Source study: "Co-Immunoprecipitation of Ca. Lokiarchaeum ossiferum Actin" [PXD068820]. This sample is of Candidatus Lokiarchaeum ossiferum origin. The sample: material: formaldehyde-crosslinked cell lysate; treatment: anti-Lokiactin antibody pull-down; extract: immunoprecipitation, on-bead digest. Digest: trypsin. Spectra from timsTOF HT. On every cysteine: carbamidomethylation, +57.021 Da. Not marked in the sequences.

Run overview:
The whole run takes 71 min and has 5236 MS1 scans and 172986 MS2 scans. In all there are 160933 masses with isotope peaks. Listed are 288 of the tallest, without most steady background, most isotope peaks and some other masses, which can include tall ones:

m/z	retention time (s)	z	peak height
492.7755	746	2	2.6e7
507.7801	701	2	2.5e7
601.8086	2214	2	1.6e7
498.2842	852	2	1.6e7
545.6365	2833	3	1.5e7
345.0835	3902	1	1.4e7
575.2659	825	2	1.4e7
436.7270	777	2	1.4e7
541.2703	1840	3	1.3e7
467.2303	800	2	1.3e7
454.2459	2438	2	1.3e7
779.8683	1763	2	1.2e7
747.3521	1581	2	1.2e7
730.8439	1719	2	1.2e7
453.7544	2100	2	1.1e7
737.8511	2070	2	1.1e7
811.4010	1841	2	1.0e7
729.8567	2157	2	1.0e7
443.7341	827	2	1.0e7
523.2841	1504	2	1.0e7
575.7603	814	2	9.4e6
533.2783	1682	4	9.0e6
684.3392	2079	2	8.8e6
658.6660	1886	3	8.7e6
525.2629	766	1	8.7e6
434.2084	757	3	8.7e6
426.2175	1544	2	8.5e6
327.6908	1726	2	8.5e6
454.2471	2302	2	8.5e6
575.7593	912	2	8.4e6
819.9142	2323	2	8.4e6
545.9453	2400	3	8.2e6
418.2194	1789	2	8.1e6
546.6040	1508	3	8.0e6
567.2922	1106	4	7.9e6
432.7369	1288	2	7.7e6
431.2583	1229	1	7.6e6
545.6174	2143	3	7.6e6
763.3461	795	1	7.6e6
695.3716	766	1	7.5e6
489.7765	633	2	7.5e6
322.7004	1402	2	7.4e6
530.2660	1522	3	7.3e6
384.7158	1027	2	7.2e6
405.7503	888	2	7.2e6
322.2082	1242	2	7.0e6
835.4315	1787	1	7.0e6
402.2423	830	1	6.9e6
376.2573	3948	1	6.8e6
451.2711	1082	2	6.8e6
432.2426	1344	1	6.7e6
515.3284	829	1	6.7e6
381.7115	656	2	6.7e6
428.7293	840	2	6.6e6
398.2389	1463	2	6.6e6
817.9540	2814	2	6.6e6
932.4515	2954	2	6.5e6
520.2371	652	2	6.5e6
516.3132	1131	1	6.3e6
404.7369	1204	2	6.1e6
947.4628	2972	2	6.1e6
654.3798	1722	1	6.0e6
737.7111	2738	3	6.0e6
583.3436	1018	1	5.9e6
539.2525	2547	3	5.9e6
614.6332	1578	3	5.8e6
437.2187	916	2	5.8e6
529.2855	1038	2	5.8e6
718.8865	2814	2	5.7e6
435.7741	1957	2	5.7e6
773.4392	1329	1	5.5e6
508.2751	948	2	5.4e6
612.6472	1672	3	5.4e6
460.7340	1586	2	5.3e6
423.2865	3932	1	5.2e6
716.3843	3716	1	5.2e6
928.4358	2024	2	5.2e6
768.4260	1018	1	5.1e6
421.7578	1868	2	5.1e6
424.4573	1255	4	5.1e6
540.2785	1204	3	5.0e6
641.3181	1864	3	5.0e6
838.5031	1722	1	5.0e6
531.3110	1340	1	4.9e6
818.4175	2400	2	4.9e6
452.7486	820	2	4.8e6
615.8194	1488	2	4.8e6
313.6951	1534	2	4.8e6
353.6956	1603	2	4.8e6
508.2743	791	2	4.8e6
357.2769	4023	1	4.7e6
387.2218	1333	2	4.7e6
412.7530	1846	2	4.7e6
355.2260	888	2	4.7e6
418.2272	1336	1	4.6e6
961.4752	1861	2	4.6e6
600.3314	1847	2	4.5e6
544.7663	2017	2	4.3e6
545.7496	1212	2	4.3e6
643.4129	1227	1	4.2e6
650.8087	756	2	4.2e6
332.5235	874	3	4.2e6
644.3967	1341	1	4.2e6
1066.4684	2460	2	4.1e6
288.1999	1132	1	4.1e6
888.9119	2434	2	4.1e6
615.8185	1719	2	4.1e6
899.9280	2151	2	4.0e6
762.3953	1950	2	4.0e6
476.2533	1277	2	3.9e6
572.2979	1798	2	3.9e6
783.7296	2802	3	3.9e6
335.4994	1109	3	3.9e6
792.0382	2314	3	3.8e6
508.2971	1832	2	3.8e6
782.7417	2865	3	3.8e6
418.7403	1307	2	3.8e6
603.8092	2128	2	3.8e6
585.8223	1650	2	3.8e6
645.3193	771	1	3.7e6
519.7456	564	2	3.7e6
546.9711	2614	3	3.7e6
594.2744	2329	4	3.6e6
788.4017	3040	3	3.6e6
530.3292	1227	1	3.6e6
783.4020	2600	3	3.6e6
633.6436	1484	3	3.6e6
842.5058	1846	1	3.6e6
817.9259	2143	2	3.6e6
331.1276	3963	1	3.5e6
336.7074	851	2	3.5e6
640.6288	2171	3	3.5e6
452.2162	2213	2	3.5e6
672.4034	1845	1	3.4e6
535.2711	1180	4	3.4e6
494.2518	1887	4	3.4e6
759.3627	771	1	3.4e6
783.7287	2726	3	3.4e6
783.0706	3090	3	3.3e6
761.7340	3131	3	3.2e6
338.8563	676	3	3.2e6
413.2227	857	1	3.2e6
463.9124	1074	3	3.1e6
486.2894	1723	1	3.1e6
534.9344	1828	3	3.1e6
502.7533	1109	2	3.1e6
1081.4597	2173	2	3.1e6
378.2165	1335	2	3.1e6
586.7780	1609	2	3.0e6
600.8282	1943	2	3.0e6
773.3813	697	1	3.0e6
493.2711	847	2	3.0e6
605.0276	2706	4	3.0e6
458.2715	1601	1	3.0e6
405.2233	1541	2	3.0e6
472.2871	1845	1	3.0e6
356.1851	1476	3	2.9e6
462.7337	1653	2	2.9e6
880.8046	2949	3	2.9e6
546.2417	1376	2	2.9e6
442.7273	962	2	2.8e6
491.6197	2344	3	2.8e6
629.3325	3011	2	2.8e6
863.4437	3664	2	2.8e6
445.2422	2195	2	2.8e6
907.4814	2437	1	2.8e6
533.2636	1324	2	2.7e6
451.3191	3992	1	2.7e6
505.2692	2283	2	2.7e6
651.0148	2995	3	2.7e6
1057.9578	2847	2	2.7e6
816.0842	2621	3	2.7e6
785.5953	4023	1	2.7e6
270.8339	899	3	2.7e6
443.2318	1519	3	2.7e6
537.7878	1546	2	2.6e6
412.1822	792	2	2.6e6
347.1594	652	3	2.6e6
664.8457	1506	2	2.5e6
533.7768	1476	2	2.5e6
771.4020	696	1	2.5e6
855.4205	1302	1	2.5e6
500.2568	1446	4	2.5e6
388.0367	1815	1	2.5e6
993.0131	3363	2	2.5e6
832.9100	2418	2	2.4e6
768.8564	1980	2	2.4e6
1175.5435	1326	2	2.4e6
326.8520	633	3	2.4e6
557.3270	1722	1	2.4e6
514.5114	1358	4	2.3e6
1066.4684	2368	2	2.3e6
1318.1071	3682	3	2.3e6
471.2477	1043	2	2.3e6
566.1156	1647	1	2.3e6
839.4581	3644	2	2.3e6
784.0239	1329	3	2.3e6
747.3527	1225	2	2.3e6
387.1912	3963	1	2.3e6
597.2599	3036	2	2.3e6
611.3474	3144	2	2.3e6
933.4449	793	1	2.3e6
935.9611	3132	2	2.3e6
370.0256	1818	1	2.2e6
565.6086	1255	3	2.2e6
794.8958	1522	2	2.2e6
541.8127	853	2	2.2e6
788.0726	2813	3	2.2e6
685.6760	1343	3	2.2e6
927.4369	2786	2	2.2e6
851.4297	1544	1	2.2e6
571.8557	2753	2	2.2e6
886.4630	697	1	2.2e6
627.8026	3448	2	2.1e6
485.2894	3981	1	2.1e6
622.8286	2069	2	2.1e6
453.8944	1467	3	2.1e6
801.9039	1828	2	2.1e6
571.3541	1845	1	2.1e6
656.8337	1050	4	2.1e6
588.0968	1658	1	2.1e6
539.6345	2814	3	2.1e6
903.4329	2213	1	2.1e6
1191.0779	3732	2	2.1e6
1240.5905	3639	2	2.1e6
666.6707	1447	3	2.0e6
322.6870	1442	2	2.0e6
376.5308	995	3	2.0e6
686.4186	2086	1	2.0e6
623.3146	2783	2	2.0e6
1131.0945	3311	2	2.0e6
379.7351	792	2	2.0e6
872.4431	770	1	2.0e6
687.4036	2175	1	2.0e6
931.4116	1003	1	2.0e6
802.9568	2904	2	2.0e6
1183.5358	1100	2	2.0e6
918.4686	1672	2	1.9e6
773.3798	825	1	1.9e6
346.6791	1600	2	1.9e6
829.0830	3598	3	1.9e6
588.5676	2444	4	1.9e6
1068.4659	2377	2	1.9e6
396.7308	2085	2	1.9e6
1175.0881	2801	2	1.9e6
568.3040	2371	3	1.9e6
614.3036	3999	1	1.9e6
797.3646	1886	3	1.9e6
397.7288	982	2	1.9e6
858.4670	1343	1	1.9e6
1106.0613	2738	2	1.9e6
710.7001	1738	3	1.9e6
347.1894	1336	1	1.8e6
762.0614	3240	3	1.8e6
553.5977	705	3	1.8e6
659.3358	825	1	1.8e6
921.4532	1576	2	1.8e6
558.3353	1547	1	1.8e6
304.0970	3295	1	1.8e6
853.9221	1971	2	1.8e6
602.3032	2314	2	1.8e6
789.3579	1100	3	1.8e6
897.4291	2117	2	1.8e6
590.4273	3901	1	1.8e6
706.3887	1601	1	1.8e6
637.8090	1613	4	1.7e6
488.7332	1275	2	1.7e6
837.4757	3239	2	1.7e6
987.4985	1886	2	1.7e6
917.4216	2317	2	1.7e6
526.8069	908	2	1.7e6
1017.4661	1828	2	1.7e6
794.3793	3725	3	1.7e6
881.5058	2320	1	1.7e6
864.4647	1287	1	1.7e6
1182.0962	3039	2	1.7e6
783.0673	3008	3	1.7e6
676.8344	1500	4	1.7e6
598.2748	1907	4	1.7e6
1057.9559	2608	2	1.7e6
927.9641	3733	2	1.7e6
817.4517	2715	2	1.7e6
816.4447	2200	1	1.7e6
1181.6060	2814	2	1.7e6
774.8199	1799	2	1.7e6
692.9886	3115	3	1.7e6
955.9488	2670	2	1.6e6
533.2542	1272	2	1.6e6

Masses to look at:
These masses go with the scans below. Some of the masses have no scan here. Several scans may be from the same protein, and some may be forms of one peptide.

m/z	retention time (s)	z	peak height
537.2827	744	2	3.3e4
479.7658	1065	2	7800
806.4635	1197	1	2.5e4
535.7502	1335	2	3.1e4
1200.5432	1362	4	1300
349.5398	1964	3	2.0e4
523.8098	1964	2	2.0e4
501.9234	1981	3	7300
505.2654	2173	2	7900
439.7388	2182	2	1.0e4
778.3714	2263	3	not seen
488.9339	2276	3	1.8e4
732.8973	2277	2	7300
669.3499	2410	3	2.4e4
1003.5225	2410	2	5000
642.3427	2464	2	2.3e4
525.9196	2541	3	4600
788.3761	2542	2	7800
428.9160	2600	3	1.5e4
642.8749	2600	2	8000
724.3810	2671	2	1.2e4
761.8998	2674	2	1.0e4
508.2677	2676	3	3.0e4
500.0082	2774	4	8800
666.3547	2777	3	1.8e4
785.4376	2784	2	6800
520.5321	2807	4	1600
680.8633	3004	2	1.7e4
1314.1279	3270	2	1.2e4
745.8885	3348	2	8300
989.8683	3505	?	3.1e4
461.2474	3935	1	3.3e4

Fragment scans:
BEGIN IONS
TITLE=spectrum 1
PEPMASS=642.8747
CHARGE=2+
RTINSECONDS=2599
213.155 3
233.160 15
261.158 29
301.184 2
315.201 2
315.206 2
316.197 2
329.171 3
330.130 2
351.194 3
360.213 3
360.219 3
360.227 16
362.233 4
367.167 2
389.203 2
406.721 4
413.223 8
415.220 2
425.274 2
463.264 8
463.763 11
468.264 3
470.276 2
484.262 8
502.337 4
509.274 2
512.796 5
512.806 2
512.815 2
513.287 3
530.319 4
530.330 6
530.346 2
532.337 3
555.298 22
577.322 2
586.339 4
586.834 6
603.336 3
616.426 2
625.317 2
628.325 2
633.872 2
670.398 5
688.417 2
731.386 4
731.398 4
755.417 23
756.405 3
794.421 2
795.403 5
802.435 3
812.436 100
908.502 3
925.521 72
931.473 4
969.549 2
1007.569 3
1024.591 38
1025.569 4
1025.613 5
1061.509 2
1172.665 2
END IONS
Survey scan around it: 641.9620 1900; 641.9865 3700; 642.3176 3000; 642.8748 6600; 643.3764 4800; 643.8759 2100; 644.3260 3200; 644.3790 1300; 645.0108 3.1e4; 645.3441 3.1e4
Ion assignments:
ion	m/z
y3	413.223
y4	484.262
y5	555.298
y7	755.417
y8	812.436
y8^2	406.721
y9	925.521
y9^2	463.264
y10	1024.591
y10^2	512.796
y11^2	586.339
b2	261.158
b3	360.227
b5	530.330
y8-18	794.421
y8-17	795.403
y9-17	908.502
y10-17	1007.569
y11-18^2	577.322
a2	233.160
a5	502.337
parent-18^2	633.872
Possible identities: {"IFVIGLSAAHTR": "99%"}
Source protein: Response regulator (NEF87_001210, A0ABY6HN35)

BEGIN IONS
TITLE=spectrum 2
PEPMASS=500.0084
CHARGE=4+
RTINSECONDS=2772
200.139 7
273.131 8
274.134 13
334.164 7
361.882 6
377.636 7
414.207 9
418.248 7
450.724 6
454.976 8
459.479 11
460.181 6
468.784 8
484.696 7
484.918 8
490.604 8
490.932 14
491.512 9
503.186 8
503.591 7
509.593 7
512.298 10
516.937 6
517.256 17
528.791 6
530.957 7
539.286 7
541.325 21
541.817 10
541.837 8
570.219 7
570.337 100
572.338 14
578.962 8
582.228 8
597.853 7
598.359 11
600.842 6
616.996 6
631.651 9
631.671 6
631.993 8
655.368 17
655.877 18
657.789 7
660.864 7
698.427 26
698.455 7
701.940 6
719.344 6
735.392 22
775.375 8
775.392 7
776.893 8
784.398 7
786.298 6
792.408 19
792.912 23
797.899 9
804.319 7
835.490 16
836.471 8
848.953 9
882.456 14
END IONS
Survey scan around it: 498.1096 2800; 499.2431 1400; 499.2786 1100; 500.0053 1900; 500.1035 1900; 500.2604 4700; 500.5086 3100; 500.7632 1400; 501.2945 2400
Ion assignments:
ion	m/z
y5	570.337
y6	698.427
y7	835.490
y7^2	418.248
y9^2	541.325
y10^2	597.853
y11^2	655.368
y12^2	735.392
y13^2	792.408
y14^2	848.953
b3	414.207
b6-17	786.298
a2	273.131
int(FVHK)	512.298
y13^2 M+1	792.912
Possible identities: {"NWLNCDLFVHKPINAR": "99%"}
Source protein: Response regulator (NEF87_001210, A0ABY6HN35)

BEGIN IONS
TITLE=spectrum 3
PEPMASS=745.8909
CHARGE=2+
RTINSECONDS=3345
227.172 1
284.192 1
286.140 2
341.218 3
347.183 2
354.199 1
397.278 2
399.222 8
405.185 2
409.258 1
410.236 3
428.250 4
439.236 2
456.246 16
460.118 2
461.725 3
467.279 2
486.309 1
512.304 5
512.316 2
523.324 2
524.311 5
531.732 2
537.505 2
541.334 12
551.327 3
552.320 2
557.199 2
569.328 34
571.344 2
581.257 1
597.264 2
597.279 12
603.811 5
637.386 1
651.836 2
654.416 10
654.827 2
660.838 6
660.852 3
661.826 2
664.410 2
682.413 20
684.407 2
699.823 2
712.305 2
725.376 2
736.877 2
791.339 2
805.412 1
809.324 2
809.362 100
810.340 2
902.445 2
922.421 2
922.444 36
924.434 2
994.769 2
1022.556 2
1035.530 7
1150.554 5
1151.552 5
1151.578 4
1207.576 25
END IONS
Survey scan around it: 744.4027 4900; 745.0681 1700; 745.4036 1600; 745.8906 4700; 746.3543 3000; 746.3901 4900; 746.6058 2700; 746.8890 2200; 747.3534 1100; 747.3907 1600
Ion assignments:
ion	m/z
y5	597.279
y6	712.305
y7	809.362
y7^2	405.185
y8	922.444
y8^2	461.725
y9	1035.530
y10	1150.554
y11	1207.576
y12^2	660.838
b4	341.218
b5	456.246
b6	569.328
b7	682.413
b11	1022.556
y12-18^2	651.836
b7-18	664.410
a5	428.250
a6	541.334
a7	654.416
parent-18^2	736.877
int(IGD)	286.140
int(IIGD)	399.222
y10 M+1	1151.552
Possible identities: {"GIIGDILPDGAYMR": "99%"}
Source protein: Elongation factor 2 (NEF87_001175, A0ABY6HN09)

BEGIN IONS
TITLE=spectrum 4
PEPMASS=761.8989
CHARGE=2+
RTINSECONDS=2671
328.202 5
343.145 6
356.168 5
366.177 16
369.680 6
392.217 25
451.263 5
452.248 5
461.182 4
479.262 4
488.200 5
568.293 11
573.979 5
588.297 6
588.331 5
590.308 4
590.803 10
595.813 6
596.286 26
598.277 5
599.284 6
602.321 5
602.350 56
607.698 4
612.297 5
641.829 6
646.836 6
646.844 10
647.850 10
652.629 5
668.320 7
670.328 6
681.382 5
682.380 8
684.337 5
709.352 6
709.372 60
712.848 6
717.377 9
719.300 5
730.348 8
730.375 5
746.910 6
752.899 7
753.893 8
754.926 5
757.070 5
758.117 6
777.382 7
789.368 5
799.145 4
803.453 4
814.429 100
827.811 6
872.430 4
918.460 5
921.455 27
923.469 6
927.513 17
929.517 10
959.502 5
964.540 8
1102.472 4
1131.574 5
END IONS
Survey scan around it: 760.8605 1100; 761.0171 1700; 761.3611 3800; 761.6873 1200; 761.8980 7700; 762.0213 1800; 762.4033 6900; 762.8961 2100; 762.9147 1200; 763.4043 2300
Ion assignments:
ion	m/z
y4	392.217
y6	602.350
y7	717.377
y8	814.429
y9	927.513
y11^2	590.308
y12^2	646.844
b5	596.286
b6	709.372
b8	921.455
b10	1131.574
a5	568.293
parent-18^2	752.899
int(IDH)	366.177
int(IDHL)	479.262
Possible identities: {"MVIDHLPDPITGSK": "99%"}
Source protein: Elongation factor 2 (NEF87_001175, A0ABY6HN09)

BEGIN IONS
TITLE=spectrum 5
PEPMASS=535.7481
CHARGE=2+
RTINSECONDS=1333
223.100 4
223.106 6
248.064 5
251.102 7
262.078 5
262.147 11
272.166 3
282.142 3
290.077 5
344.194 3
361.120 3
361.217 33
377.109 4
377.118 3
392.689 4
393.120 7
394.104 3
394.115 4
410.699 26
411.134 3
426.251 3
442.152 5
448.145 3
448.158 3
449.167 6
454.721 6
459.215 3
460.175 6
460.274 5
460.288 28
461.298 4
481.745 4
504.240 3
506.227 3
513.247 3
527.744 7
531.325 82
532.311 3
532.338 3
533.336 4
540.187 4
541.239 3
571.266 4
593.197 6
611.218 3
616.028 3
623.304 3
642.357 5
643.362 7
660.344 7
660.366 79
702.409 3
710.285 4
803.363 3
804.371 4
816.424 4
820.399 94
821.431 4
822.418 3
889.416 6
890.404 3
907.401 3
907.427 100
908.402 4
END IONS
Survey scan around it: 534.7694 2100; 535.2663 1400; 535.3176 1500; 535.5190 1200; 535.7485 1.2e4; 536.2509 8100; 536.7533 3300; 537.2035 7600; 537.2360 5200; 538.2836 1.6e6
Ion assignments:
ion	m/z
y2	262.147
y3	361.217
y4	460.288
y5	531.325
y6	660.366
y7	820.399
y7^2	410.699
y8	907.427
b2	251.102
b3	411.134
b5	611.218
b6	710.285
y3-17	344.194
y6-18	642.357
y7-17	803.363
y8-18	889.416
y8-17	890.404
b3-18	393.120
b5-18	593.197
a2	223.106
int(CEA)	361.120
Possible identities: {"YSCEAVVSR": "99%"}
Source protein: Elongation factor 2 (NEF87_001175, A0ABY6HN09)

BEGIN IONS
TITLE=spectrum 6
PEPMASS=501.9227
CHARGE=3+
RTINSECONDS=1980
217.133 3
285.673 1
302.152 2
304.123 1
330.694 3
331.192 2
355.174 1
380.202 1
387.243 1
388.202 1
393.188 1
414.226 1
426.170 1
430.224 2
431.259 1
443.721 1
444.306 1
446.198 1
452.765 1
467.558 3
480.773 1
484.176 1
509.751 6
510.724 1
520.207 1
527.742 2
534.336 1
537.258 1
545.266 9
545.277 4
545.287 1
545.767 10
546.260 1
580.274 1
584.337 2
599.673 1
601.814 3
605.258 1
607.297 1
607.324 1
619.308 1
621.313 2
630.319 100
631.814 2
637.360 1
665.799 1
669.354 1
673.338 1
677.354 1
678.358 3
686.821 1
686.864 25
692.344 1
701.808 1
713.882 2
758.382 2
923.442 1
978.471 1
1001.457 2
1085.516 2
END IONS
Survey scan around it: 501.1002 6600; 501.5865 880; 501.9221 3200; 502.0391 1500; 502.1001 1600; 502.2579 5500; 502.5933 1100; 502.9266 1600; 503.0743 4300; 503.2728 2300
Ion assignments:
ion	m/z
y3	444.306
y5^2	330.694
y6^2	388.202
y8^2	509.751
y9^2	545.266
y10^2	601.814
y11^2	630.319
y12^2	686.864
b3	302.152
y6-17	758.382
y7-18^2	443.721
y8-17	1001.457
y11-18^2	621.313
y12-17^2	678.358
a2	217.133
y9^2 M+1	545.767
Possible identities: {"MLGIANEDESIRR": "99%"}
Source protein: GTP-binding protein (NEF87_000693, A0ABY6HLM2)

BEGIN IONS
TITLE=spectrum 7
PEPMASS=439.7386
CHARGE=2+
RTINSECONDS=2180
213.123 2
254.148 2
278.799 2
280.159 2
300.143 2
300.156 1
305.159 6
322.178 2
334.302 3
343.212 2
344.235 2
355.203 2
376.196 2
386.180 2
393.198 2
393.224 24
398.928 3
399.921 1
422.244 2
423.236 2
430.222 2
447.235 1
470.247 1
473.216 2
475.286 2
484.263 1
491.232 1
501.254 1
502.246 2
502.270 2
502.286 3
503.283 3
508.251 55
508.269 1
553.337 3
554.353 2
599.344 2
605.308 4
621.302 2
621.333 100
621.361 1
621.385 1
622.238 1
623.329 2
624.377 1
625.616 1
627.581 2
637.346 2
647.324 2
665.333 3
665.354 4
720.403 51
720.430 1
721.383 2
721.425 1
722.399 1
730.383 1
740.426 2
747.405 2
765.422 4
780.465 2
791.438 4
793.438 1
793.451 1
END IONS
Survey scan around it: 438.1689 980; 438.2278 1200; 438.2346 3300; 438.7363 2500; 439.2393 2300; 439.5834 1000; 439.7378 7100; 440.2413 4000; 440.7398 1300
Ion assignments:
ion	m/z
y3	393.224
y4	508.251
y5	621.333
y6	720.403
y7	791.438
y2-17	305.159
y3-17	376.196
int(IDA)	300.156
Possible identities: {"SAVIDAFR": "99%"}
Source protein: Elongation factor 2 (NEF87_001175, A0ABY6HN09)

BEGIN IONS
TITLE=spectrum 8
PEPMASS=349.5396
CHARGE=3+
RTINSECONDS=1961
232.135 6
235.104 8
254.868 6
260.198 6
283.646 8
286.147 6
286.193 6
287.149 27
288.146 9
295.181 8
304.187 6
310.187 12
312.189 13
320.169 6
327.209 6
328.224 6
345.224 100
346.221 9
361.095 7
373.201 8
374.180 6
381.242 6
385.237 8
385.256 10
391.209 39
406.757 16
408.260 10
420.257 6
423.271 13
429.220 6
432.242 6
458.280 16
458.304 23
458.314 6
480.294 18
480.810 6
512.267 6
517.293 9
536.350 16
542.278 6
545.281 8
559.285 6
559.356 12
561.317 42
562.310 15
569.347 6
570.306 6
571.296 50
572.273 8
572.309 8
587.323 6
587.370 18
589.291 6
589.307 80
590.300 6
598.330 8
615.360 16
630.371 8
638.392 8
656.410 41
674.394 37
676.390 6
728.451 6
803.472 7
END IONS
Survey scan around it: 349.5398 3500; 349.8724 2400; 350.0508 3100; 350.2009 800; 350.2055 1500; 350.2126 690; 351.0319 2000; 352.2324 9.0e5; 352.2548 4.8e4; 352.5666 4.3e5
Ion assignments:
ion	m/z
y3	345.224
y4	458.304
y5	559.356
y6	656.410
y7^2	406.757
y8^2	480.294
b2	235.104
b3	391.209
b5	589.307
y6-18	638.392
b3-18	373.201
b3-17	374.180
b5-18	571.296
b5-17	572.273
a5	561.317
int(PTL)	312.189
int(TLI)	328.224
Possible identities: {"SFRPTLIGR": "99%"}
Source protein: Elongation factor 2 (NEF87_001175, A0ABY6HN09)

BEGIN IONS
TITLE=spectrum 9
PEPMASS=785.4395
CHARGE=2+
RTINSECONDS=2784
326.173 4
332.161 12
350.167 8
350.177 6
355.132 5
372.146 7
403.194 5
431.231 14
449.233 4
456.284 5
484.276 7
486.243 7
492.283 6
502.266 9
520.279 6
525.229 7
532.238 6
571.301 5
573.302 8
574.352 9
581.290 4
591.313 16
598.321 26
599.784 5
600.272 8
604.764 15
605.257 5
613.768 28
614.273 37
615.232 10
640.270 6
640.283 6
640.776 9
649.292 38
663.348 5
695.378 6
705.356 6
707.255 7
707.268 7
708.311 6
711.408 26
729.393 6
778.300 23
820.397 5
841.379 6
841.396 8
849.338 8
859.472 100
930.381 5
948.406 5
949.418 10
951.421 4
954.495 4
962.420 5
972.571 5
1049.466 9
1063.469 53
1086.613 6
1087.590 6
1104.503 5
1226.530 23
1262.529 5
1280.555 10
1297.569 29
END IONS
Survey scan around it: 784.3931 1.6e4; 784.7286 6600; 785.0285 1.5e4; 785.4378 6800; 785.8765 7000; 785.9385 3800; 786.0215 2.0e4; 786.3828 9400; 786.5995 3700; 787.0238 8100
Ion assignments:
ion	m/z
y6	574.352
y9	859.472
y10	972.571
y11	1086.613
b4	484.276
b5	598.321
b6	711.408
y13-18^2	663.348
b5-17	581.290
a4	456.284
Possible identities: {"LIQENIPGMGISVAK": "90%"}
Source protein: ADP-L-glycero-D-manno-heptose-6-epimerase (NEF87_004327, A0ABY6HYU7)

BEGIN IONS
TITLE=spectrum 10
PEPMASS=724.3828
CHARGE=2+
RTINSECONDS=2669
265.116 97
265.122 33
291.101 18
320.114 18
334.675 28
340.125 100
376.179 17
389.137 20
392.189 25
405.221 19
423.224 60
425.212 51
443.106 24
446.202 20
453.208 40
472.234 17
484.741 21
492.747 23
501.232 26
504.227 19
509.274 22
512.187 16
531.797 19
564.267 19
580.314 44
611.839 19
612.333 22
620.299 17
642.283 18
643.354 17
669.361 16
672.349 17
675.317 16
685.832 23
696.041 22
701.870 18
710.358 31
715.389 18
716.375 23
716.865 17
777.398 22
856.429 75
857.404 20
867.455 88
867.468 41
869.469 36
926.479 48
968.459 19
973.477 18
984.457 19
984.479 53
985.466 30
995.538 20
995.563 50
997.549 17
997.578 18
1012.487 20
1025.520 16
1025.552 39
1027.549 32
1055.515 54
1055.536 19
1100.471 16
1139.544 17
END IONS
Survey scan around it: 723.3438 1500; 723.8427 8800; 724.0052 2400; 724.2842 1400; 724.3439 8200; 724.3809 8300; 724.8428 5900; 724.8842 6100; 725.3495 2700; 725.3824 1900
Ion assignments:
ion	m/z
y3	423.224
y5	669.361
y7	867.455
y8	995.563
y10^2	611.839
b3	340.125
b4	453.208
b8	926.479
b9	1025.552
y3-18	405.221
b5-17	564.267
a4	425.212
a9	997.549
parent-18^2	715.389
Possible identities: {"(pyro)-QNNIKPTFVFEK": "99%"}
Source protein: Elongation factor 2 (NEF87_001175, A0ABY6HN09)

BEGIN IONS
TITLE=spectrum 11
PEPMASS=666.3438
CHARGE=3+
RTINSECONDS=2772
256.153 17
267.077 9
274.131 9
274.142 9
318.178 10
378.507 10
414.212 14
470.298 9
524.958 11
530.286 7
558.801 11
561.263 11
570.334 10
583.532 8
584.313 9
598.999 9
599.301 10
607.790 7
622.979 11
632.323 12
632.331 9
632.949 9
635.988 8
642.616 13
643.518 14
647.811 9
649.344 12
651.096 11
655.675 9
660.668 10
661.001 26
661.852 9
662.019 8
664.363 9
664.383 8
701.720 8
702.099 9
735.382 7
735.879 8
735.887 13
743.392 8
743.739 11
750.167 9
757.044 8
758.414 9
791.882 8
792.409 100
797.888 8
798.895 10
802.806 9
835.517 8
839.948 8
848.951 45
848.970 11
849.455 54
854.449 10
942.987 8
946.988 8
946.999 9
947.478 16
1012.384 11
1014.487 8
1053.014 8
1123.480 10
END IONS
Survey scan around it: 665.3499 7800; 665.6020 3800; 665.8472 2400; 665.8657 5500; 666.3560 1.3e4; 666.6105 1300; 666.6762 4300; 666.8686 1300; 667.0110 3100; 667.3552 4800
The same neutral mass as scan 2, at another charge and at about the same time. Recurring here: scan 2's b3, y5, y12^2, y13^2 and y14^2.
Ion assignments:
ion	m/z
y5	570.334
y12^2	735.382
y13^2	792.409
y14^2	848.951
b3	414.212
y14-18^2	839.948
parent-17^3	660.668
y12^2 M+1	735.879
y12^2 M+1	735.887
y14^2 M+1	849.455
Possible identities: {"NWLNCDLFVHKPINAR": "90%"}
Source protein: Response regulator (NEF87_001210, A0ABY6HN35)

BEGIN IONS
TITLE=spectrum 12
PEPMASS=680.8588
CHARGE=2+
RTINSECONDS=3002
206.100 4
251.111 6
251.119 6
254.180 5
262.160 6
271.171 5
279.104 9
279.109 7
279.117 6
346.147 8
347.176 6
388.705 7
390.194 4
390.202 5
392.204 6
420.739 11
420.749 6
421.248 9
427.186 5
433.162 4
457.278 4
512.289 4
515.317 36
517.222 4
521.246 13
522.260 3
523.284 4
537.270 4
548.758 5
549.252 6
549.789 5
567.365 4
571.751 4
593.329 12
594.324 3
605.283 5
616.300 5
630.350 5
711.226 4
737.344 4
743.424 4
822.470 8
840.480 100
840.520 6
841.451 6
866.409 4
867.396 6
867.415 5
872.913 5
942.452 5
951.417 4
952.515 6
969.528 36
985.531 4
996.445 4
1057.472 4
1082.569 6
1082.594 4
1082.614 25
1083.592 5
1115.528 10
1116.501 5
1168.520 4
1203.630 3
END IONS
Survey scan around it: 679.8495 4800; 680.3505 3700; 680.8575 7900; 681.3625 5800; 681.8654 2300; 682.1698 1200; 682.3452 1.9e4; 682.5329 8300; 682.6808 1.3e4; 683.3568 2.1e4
Ion assignments:
ion	m/z
y5	515.317
y6	630.350
y7	743.424
y8	840.480
y8^2	420.749
y9	969.528
y10	1082.614
b2	279.117
b3	392.204
b4	521.246
y8-18	822.470
y9-17	952.515
a2	251.119
int(FIE)	390.202
int(PLDPVA)	593.329
Possible identities: {"MFIEPLDPVATK": "99%"}
Source protein: Elongation factor 2 (NEF87_001175, A0ABY6HN09)

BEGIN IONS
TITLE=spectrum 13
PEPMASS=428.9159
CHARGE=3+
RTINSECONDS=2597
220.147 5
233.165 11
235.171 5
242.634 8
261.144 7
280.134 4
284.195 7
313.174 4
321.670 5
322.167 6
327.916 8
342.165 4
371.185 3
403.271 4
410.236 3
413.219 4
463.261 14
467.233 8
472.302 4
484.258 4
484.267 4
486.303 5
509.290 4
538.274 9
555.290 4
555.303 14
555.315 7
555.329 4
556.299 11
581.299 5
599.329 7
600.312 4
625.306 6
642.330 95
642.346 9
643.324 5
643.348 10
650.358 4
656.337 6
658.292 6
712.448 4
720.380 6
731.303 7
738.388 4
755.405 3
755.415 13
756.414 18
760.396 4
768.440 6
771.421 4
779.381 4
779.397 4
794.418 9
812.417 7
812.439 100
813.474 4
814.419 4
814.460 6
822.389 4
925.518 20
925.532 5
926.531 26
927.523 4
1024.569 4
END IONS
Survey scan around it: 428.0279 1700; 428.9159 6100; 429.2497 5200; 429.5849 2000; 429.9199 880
Same neutral mass as scan 1, in a different charge state and at about the same time. The peaks in common include that scan's y3, y4, y5, y7, y8, y9 and y9^2.
Ion assignments:
ion	m/z
y3	413.219
y4	484.267
y4^2	242.634
y5	555.303
y6	642.330
y6^2	321.670
y7	755.415
y8	812.439
y9	925.518
y9^2	463.261
y4-17	467.233
y5-17	538.274
y6-17	625.306
y7-17	738.388
y8-18	794.418
b7-18	712.448
a2	233.165
int(IGL)	284.195
Possible identities: {"IFVIGLSAAHTR": "99%"}
Source protein: Response regulator (NEF87_001210, A0ABY6HN35)

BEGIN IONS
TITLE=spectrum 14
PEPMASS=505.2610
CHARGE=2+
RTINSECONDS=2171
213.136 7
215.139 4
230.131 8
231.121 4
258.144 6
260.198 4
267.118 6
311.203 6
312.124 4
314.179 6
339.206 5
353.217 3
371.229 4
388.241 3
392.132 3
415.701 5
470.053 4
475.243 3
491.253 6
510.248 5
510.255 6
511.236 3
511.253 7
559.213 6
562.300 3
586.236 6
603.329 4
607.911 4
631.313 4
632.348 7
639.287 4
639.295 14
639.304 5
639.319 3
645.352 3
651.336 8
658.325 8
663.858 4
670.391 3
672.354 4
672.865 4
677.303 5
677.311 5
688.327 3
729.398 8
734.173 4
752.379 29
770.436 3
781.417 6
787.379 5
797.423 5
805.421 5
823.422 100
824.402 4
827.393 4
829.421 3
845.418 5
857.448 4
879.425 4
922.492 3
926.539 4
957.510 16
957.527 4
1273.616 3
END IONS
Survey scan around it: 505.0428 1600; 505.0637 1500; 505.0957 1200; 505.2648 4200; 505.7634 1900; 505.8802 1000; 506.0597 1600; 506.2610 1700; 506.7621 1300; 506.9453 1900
Ion assignments:
ion	m/z
y4	510.255
y5	639.295
y6	752.379
y7	823.422
y8	922.492
b3	258.144
b4	371.229
y7-18	805.421
b4-18	353.217
b8-18	845.418
Possible identities: {"SVALEFDTK": "99%"}
Source protein: Carboxypeptidase regulatory-like domain-containing protein (NEF87_005053, A0ABY6HZG1)

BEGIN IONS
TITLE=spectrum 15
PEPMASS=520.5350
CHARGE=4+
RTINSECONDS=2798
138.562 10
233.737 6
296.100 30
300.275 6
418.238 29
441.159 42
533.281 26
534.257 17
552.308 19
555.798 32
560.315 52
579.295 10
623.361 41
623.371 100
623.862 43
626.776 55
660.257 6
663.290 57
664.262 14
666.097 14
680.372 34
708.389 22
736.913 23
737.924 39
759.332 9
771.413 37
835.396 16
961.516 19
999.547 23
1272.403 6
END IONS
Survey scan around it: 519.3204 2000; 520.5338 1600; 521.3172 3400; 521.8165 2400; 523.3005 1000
Ion assignments: none
Possible identities: no confident match

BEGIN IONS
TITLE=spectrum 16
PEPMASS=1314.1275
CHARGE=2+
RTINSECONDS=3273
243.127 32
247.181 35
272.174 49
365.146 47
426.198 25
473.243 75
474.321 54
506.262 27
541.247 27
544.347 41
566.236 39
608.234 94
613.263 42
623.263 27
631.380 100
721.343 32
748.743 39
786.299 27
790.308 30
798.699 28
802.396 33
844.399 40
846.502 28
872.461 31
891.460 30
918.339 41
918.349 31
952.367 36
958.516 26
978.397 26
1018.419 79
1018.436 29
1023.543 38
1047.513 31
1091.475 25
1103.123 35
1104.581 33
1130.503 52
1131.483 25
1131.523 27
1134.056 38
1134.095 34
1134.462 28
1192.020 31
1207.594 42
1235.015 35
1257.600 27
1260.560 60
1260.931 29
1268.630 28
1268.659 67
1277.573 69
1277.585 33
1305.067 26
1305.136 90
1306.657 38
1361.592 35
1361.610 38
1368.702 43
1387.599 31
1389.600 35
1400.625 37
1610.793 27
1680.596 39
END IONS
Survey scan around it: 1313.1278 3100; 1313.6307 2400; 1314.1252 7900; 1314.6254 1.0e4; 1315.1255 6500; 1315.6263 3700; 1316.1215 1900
Ion assignments:
ion	m/z
y5	544.347
y6	631.380
y11	1104.581
y13	1368.702
b3	365.146
b8	918.349
b10	1130.503
b6-18	608.234
Possible identities: {"NSYSSSYEVLETYSSDAISAQVVK": "90%"}
Source protein: Carboxypeptidase regulatory-like domain-containing protein (NEF87_005053, A0ABY6HZG1)

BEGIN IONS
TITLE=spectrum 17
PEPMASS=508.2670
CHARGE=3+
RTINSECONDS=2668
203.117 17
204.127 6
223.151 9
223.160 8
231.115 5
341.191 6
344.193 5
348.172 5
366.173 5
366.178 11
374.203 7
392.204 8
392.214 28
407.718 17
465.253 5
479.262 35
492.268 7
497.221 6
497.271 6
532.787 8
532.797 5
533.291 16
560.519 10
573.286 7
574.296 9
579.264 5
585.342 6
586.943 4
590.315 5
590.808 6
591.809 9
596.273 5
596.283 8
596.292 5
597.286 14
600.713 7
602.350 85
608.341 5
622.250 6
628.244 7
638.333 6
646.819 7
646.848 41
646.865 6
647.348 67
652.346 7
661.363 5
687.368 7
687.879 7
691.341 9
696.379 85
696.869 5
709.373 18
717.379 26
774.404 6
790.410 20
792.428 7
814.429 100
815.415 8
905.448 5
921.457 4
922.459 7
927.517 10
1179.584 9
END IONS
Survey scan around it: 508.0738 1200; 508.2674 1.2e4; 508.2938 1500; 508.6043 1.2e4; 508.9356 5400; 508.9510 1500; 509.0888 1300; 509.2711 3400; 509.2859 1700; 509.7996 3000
The same neutral mass as scan 4, in a different charge state and at about the same time. Recurring here: that scan's b8, y4, y6, y7, y8, y9, y11^2 and y12^2.
Ion assignments:
ion	m/z
y4	392.214
y6	602.350
y7	717.379
y8	814.429
y8^2	407.718
y9	927.517
y10^2	532.787
y11	1179.584
y11^2	590.315
y12^2	646.848
y13^2	696.379
b2	231.115
b5	596.283
b6	709.373
b8	921.457
y4-18	374.203
y12-17^2	638.333
y13-18^2	687.368
y13-17^2	687.879
a2	203.117
int(IDH)	366.178
int(IDHL)	479.262
Possible identities: {"MVIDHLPDPITGSK": "99%"}
Source protein: Elongation factor 2 (NEF87_001175, A0ABY6HN09)

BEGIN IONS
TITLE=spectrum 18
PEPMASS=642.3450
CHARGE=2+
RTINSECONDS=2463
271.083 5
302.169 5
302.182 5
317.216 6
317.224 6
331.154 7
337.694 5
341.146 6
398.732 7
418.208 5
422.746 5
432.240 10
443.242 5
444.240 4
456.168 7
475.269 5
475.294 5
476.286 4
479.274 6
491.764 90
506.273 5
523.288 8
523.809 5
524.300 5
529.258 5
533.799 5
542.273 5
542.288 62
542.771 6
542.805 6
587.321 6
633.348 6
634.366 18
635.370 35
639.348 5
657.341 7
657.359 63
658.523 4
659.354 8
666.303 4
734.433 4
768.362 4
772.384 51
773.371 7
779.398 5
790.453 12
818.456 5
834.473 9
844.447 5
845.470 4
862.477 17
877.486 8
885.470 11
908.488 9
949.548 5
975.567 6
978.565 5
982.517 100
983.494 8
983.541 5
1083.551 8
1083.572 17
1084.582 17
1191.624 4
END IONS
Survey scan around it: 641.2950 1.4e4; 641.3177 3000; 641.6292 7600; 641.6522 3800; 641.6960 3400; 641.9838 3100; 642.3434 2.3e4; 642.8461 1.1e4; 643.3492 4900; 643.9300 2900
Ion assignments:
ion	m/z
y3	317.216
y4	432.240
y6	657.359
y7	772.384
y8	885.470
y8^2	443.242
y9	982.517
y9^2	491.764
y10	1083.572
y10^2	542.288
b3	302.169
y6-18	639.348
parent-18^2	633.348
int(DPQ)	341.146
y10 M+1	1084.582
Possible identities: {"SITPIDPQDLGK": "99%"}
Source protein: Elongation factor 2 (NEF87_001175, A0ABY6HN09)

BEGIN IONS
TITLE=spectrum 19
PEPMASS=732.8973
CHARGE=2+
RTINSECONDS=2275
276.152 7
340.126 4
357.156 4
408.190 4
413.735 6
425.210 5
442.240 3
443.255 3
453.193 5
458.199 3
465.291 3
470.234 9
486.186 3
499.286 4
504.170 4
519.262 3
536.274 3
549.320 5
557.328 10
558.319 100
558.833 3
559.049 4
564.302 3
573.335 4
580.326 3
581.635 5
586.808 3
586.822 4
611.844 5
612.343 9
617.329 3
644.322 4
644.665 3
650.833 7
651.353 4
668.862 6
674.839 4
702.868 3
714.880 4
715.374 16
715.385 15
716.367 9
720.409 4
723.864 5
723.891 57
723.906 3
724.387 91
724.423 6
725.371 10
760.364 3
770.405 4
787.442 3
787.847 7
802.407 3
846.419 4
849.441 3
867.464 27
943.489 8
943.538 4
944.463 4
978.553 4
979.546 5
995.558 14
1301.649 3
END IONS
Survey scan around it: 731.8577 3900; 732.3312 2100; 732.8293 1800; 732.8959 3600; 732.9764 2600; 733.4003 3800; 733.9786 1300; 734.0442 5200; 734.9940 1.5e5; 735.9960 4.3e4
Against scan 10, the neutral mass is about 17.03 Da heavier. Shared peaks include scan 10's y7, y8 and y10^2. Shifted by that mass: scan 10's b3 to 357.156, b4 to 470.234, b8 to 943.489.
Ion assignments:
ion	m/z
y2	276.152
y6	770.405
y7	867.464
y8	995.558
y10^2	611.844
y11^2	668.862
b3	357.156
b4	470.234
b8	943.489
y5-18	651.353
y7-18	849.441
b3-17	340.126
b5-18	580.326
b10-17^2	586.808
b11-17	1301.649
b11-18^2	650.833
a4	442.240
parent-18^2	723.891
parent-17^2	724.387
Possible identities: {"QNNIKPTFVFEK": "99%"}
Source protein: Elongation factor 2 (NEF87_001175, A0ABY6HN09)

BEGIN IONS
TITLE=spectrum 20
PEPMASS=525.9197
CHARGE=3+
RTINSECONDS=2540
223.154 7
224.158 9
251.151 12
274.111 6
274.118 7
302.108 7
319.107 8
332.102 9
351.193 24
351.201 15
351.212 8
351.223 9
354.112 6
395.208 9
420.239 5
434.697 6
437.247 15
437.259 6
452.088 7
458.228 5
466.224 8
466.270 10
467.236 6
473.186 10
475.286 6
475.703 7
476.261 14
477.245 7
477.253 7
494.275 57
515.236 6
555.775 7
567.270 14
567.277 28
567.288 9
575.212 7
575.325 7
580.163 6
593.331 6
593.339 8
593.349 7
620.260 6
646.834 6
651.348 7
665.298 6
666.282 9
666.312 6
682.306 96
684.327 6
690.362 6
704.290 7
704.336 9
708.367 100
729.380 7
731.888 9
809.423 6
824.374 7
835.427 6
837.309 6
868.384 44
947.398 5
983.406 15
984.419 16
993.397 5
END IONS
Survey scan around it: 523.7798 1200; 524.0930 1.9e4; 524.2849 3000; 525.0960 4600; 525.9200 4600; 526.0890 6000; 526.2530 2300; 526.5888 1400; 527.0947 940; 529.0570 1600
Ion assignments:
ion	m/z
y3	351.201
y4	466.224
y5	567.277
y6	682.306
y7	868.384
y7^2	434.697
y8	983.406
b2	251.151
b4	437.247
b5	494.275
b6	593.339
b7	708.367
b10^2	555.775
b5-18	476.261
b6-18	575.325
b7-18	690.362
a2	223.154
Possible identities: {"HIVSGVDWDTDFGK": "99%"}
Source protein: Elongation factor 2 (NEF87_001175, A0ABY6HN09)

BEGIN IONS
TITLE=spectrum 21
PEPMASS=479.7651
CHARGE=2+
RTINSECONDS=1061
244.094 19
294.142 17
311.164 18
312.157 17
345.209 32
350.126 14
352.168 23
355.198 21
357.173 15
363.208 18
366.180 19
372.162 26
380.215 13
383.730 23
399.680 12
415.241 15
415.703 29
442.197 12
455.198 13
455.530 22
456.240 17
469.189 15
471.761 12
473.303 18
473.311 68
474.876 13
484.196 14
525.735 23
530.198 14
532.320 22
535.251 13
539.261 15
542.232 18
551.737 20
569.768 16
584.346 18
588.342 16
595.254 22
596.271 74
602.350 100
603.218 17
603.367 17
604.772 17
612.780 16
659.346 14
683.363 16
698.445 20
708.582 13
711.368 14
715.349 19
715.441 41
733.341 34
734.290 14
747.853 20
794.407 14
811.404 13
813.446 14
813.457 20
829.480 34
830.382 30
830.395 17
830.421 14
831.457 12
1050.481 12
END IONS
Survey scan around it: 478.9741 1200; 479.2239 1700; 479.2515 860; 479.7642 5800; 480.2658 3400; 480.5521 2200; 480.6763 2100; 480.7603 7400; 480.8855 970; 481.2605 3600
Ion assignments:
ion	m/z
y3	345.209
y4	473.311
y5	602.350
y6	715.441
y7	829.480
y7^2	415.241
b2	244.094
b3	357.173
b6	711.368
y5-18	584.346
b4-17	469.189
b7-18	794.407
int(EKP)	355.198
Possible identities: {"(ac)-SNLEKPTK": "99%"}
Source protein: VIT family protein (NEF87_004132, A0ABY6HYA2)
Probably co-isolated: QSSSYGPHGYGSGR/3 at m/z 480.55, with y5 539.261, y7 733.341, y8 830.395, y10 1050.481

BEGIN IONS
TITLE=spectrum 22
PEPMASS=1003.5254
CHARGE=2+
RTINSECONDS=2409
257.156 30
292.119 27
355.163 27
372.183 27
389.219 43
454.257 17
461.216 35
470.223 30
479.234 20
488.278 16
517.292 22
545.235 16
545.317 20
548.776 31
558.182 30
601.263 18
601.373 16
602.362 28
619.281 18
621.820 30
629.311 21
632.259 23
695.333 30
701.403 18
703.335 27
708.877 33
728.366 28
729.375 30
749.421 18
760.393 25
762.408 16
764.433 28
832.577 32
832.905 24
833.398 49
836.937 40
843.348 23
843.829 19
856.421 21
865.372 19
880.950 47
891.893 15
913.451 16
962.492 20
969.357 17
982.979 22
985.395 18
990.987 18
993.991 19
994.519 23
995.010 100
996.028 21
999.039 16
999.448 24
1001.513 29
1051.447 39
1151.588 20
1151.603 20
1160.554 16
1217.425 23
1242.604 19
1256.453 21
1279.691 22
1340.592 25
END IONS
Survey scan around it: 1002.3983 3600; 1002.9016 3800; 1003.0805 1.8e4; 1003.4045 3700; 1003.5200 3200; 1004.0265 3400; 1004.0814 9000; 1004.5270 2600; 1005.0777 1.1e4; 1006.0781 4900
Ion assignments:
ion	m/z
y3	389.219
y4	488.278
y5	601.373
y6	764.433
y15^2	836.937
b7	728.366
b8	856.421
b9	913.451
b12	1242.604
b12^2	621.820
b13^2	703.335
y3-17	372.183
parent-18^2	994.519
parent-17^2	995.010
Possible identities: {"VFSGSLHQGDTIYLVNQK": "90%"}
Source protein: Elongation factor 2 (NEF87_001175, A0ABY6HN09)

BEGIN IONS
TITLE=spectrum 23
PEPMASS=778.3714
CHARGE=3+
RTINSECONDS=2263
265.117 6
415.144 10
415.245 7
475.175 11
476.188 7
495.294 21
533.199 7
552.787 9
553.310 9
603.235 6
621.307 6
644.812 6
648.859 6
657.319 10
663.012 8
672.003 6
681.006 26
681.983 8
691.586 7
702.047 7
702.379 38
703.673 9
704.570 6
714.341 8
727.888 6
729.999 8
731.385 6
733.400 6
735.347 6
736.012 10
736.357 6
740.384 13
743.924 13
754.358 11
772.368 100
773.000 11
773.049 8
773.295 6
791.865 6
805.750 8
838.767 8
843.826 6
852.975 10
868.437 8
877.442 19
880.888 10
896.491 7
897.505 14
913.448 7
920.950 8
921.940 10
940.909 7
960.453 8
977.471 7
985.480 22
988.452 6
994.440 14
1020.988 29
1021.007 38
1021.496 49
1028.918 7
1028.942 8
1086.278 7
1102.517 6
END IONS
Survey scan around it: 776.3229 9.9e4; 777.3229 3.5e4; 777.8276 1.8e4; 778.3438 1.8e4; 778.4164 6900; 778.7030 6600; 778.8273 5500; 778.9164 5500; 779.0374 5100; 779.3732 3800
Ion assignments:
ion	m/z
y8^2	495.294
y12^2	731.385
y14^2	877.442
y15^2	920.950
y16^2	985.480
y16^3	657.319
y17^2	1020.988
y18^2	1102.517
y18^3	735.347
y14-18^2	868.437
b4-18	475.175
b17-17^2	1028.942
a2	265.117
parent-18^3	772.368
y17^2 M+1	1021.496
Possible identities: {"EYAESYENKDDIPRFESIK": "90%"}
Source protein: Elongation factor 2 (NEF87_001175, A0ABY6HN09)

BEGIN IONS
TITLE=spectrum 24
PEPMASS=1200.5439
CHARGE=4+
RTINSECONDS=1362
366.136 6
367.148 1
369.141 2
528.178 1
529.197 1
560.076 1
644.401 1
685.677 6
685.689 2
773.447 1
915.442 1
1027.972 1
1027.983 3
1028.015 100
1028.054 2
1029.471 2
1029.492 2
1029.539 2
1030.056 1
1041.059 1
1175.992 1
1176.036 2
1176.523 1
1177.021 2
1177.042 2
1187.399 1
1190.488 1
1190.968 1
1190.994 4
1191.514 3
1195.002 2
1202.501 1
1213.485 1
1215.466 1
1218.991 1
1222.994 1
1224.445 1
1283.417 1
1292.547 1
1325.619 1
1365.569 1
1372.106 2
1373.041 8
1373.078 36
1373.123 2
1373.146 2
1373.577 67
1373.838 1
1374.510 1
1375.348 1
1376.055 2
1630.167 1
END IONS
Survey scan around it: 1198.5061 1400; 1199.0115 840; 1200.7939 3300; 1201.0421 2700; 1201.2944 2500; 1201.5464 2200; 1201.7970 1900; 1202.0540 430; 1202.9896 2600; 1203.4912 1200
Ion assignments: none
Possible identities: none found

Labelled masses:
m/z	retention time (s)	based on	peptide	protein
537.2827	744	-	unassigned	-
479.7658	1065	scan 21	(ac)-SNLEKPTK	VIT family protein (A0ABY6HYA2)
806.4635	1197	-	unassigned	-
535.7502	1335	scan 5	YSCEAVVSR	Elongation factor 2 (A0ABY6HN09)
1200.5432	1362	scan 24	unassigned	-
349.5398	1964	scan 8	SFRPTLIGR	Elongation factor 2 (A0ABY6HN09)
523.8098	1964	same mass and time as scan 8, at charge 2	SFRPTLIGR	Elongation factor 2 (A0ABY6HN09)
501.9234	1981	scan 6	MLGIANEDESIRR	GTP-binding protein (A0ABY6HLM2)
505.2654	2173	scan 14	SVALEFDTK	Carboxypeptidase regulatory-like domain-containing protein (A0ABY6HZG1)
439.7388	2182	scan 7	SAVIDAFR	Elongation factor 2 (A0ABY6HN09)
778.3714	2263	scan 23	EYAESYENKDDIPRFESIK	Elongation factor 2 (A0ABY6HN09)
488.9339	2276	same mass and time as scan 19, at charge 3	QNNIKPTFVFEK	Elongation factor 2 (A0ABY6HN09)
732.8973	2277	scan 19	QNNIKPTFVFEK	Elongation factor 2 (A0ABY6HN09)
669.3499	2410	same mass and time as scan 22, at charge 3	VFSGSLHQGDTIYLVNQK	Elongation factor 2 (A0ABY6HN09)
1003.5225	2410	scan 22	VFSGSLHQGDTIYLVNQK	Elongation factor 2 (A0ABY6HN09)
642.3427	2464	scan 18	SITPIDPQDLGK	Elongation factor 2 (A0ABY6HN09)
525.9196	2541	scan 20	HIVSGVDWDTDFGK	Elongation factor 2 (A0ABY6HN09)
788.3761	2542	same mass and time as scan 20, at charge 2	HIVSGVDWDTDFGK	Elongation factor 2 (A0ABY6HN09)
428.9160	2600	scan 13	IFVIGLSAAHTR	Response regulator (A0ABY6HN35)
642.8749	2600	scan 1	IFVIGLSAAHTR	Response regulator (A0ABY6HN35)
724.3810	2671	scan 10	(pyro)-QNNIKPTFVFEK	Elongation factor 2 (A0ABY6HN09)
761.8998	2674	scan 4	MVIDHLPDPITGSK	Elongation factor 2 (A0ABY6HN09)
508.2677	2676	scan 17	MVIDHLPDPITGSK	Elongation factor 2 (A0ABY6HN09)
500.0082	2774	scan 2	NWLNCDLFVHKPINAR	Response regulator (A0ABY6HN35)
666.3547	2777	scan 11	NWLNCDLFVHKPINAR	Response regulator (A0ABY6HN35)
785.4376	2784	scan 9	LIQENIPGMGISVAK	ADP-L-glycero-D-manno-heptose-6-epimerase (A0ABY6HYU7)
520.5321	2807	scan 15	unassigned	-
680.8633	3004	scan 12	MFIEPLDPVATK	Elongation factor 2 (A0ABY6HN09)
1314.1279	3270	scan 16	NSYSSSYEVLETYSSDAISAQVVK	Carboxypeptidase regulatory-like domain-containing protein (A0ABY6HZG1)
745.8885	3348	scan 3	GIIGDILPDGAYMR	Elongation factor 2 (A0ABY6HN09)
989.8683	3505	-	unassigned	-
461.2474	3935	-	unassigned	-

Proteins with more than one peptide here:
- Scans 1, 2, 11 and 13: 2 peptides of Response regulator (NEF87_001210, A0ABY6HN35). These scans cover residues 83-94 and 108-123 of its 152 residues.
- Scans 3, 4, 5, 7, 8, 10, 12, 17, 18, 19, 20, 22 and 23: 11 peptides of Elongation factor 2 (NEF87_001175, A0ABY6HN09). These scans cover residues 223-234, 256-269, 274-287, 311-337, 382-421, 503-514, 572-579 and 663-676 of its 750 residues.
- Scans 14 and 16: 2 peptides of Carboxypeptidase regulatory-like domain-containing protein (NEF87_005053, A0ABY6HZG1). These scans cover residues 188-211 and 264-272 of its 1303 residues.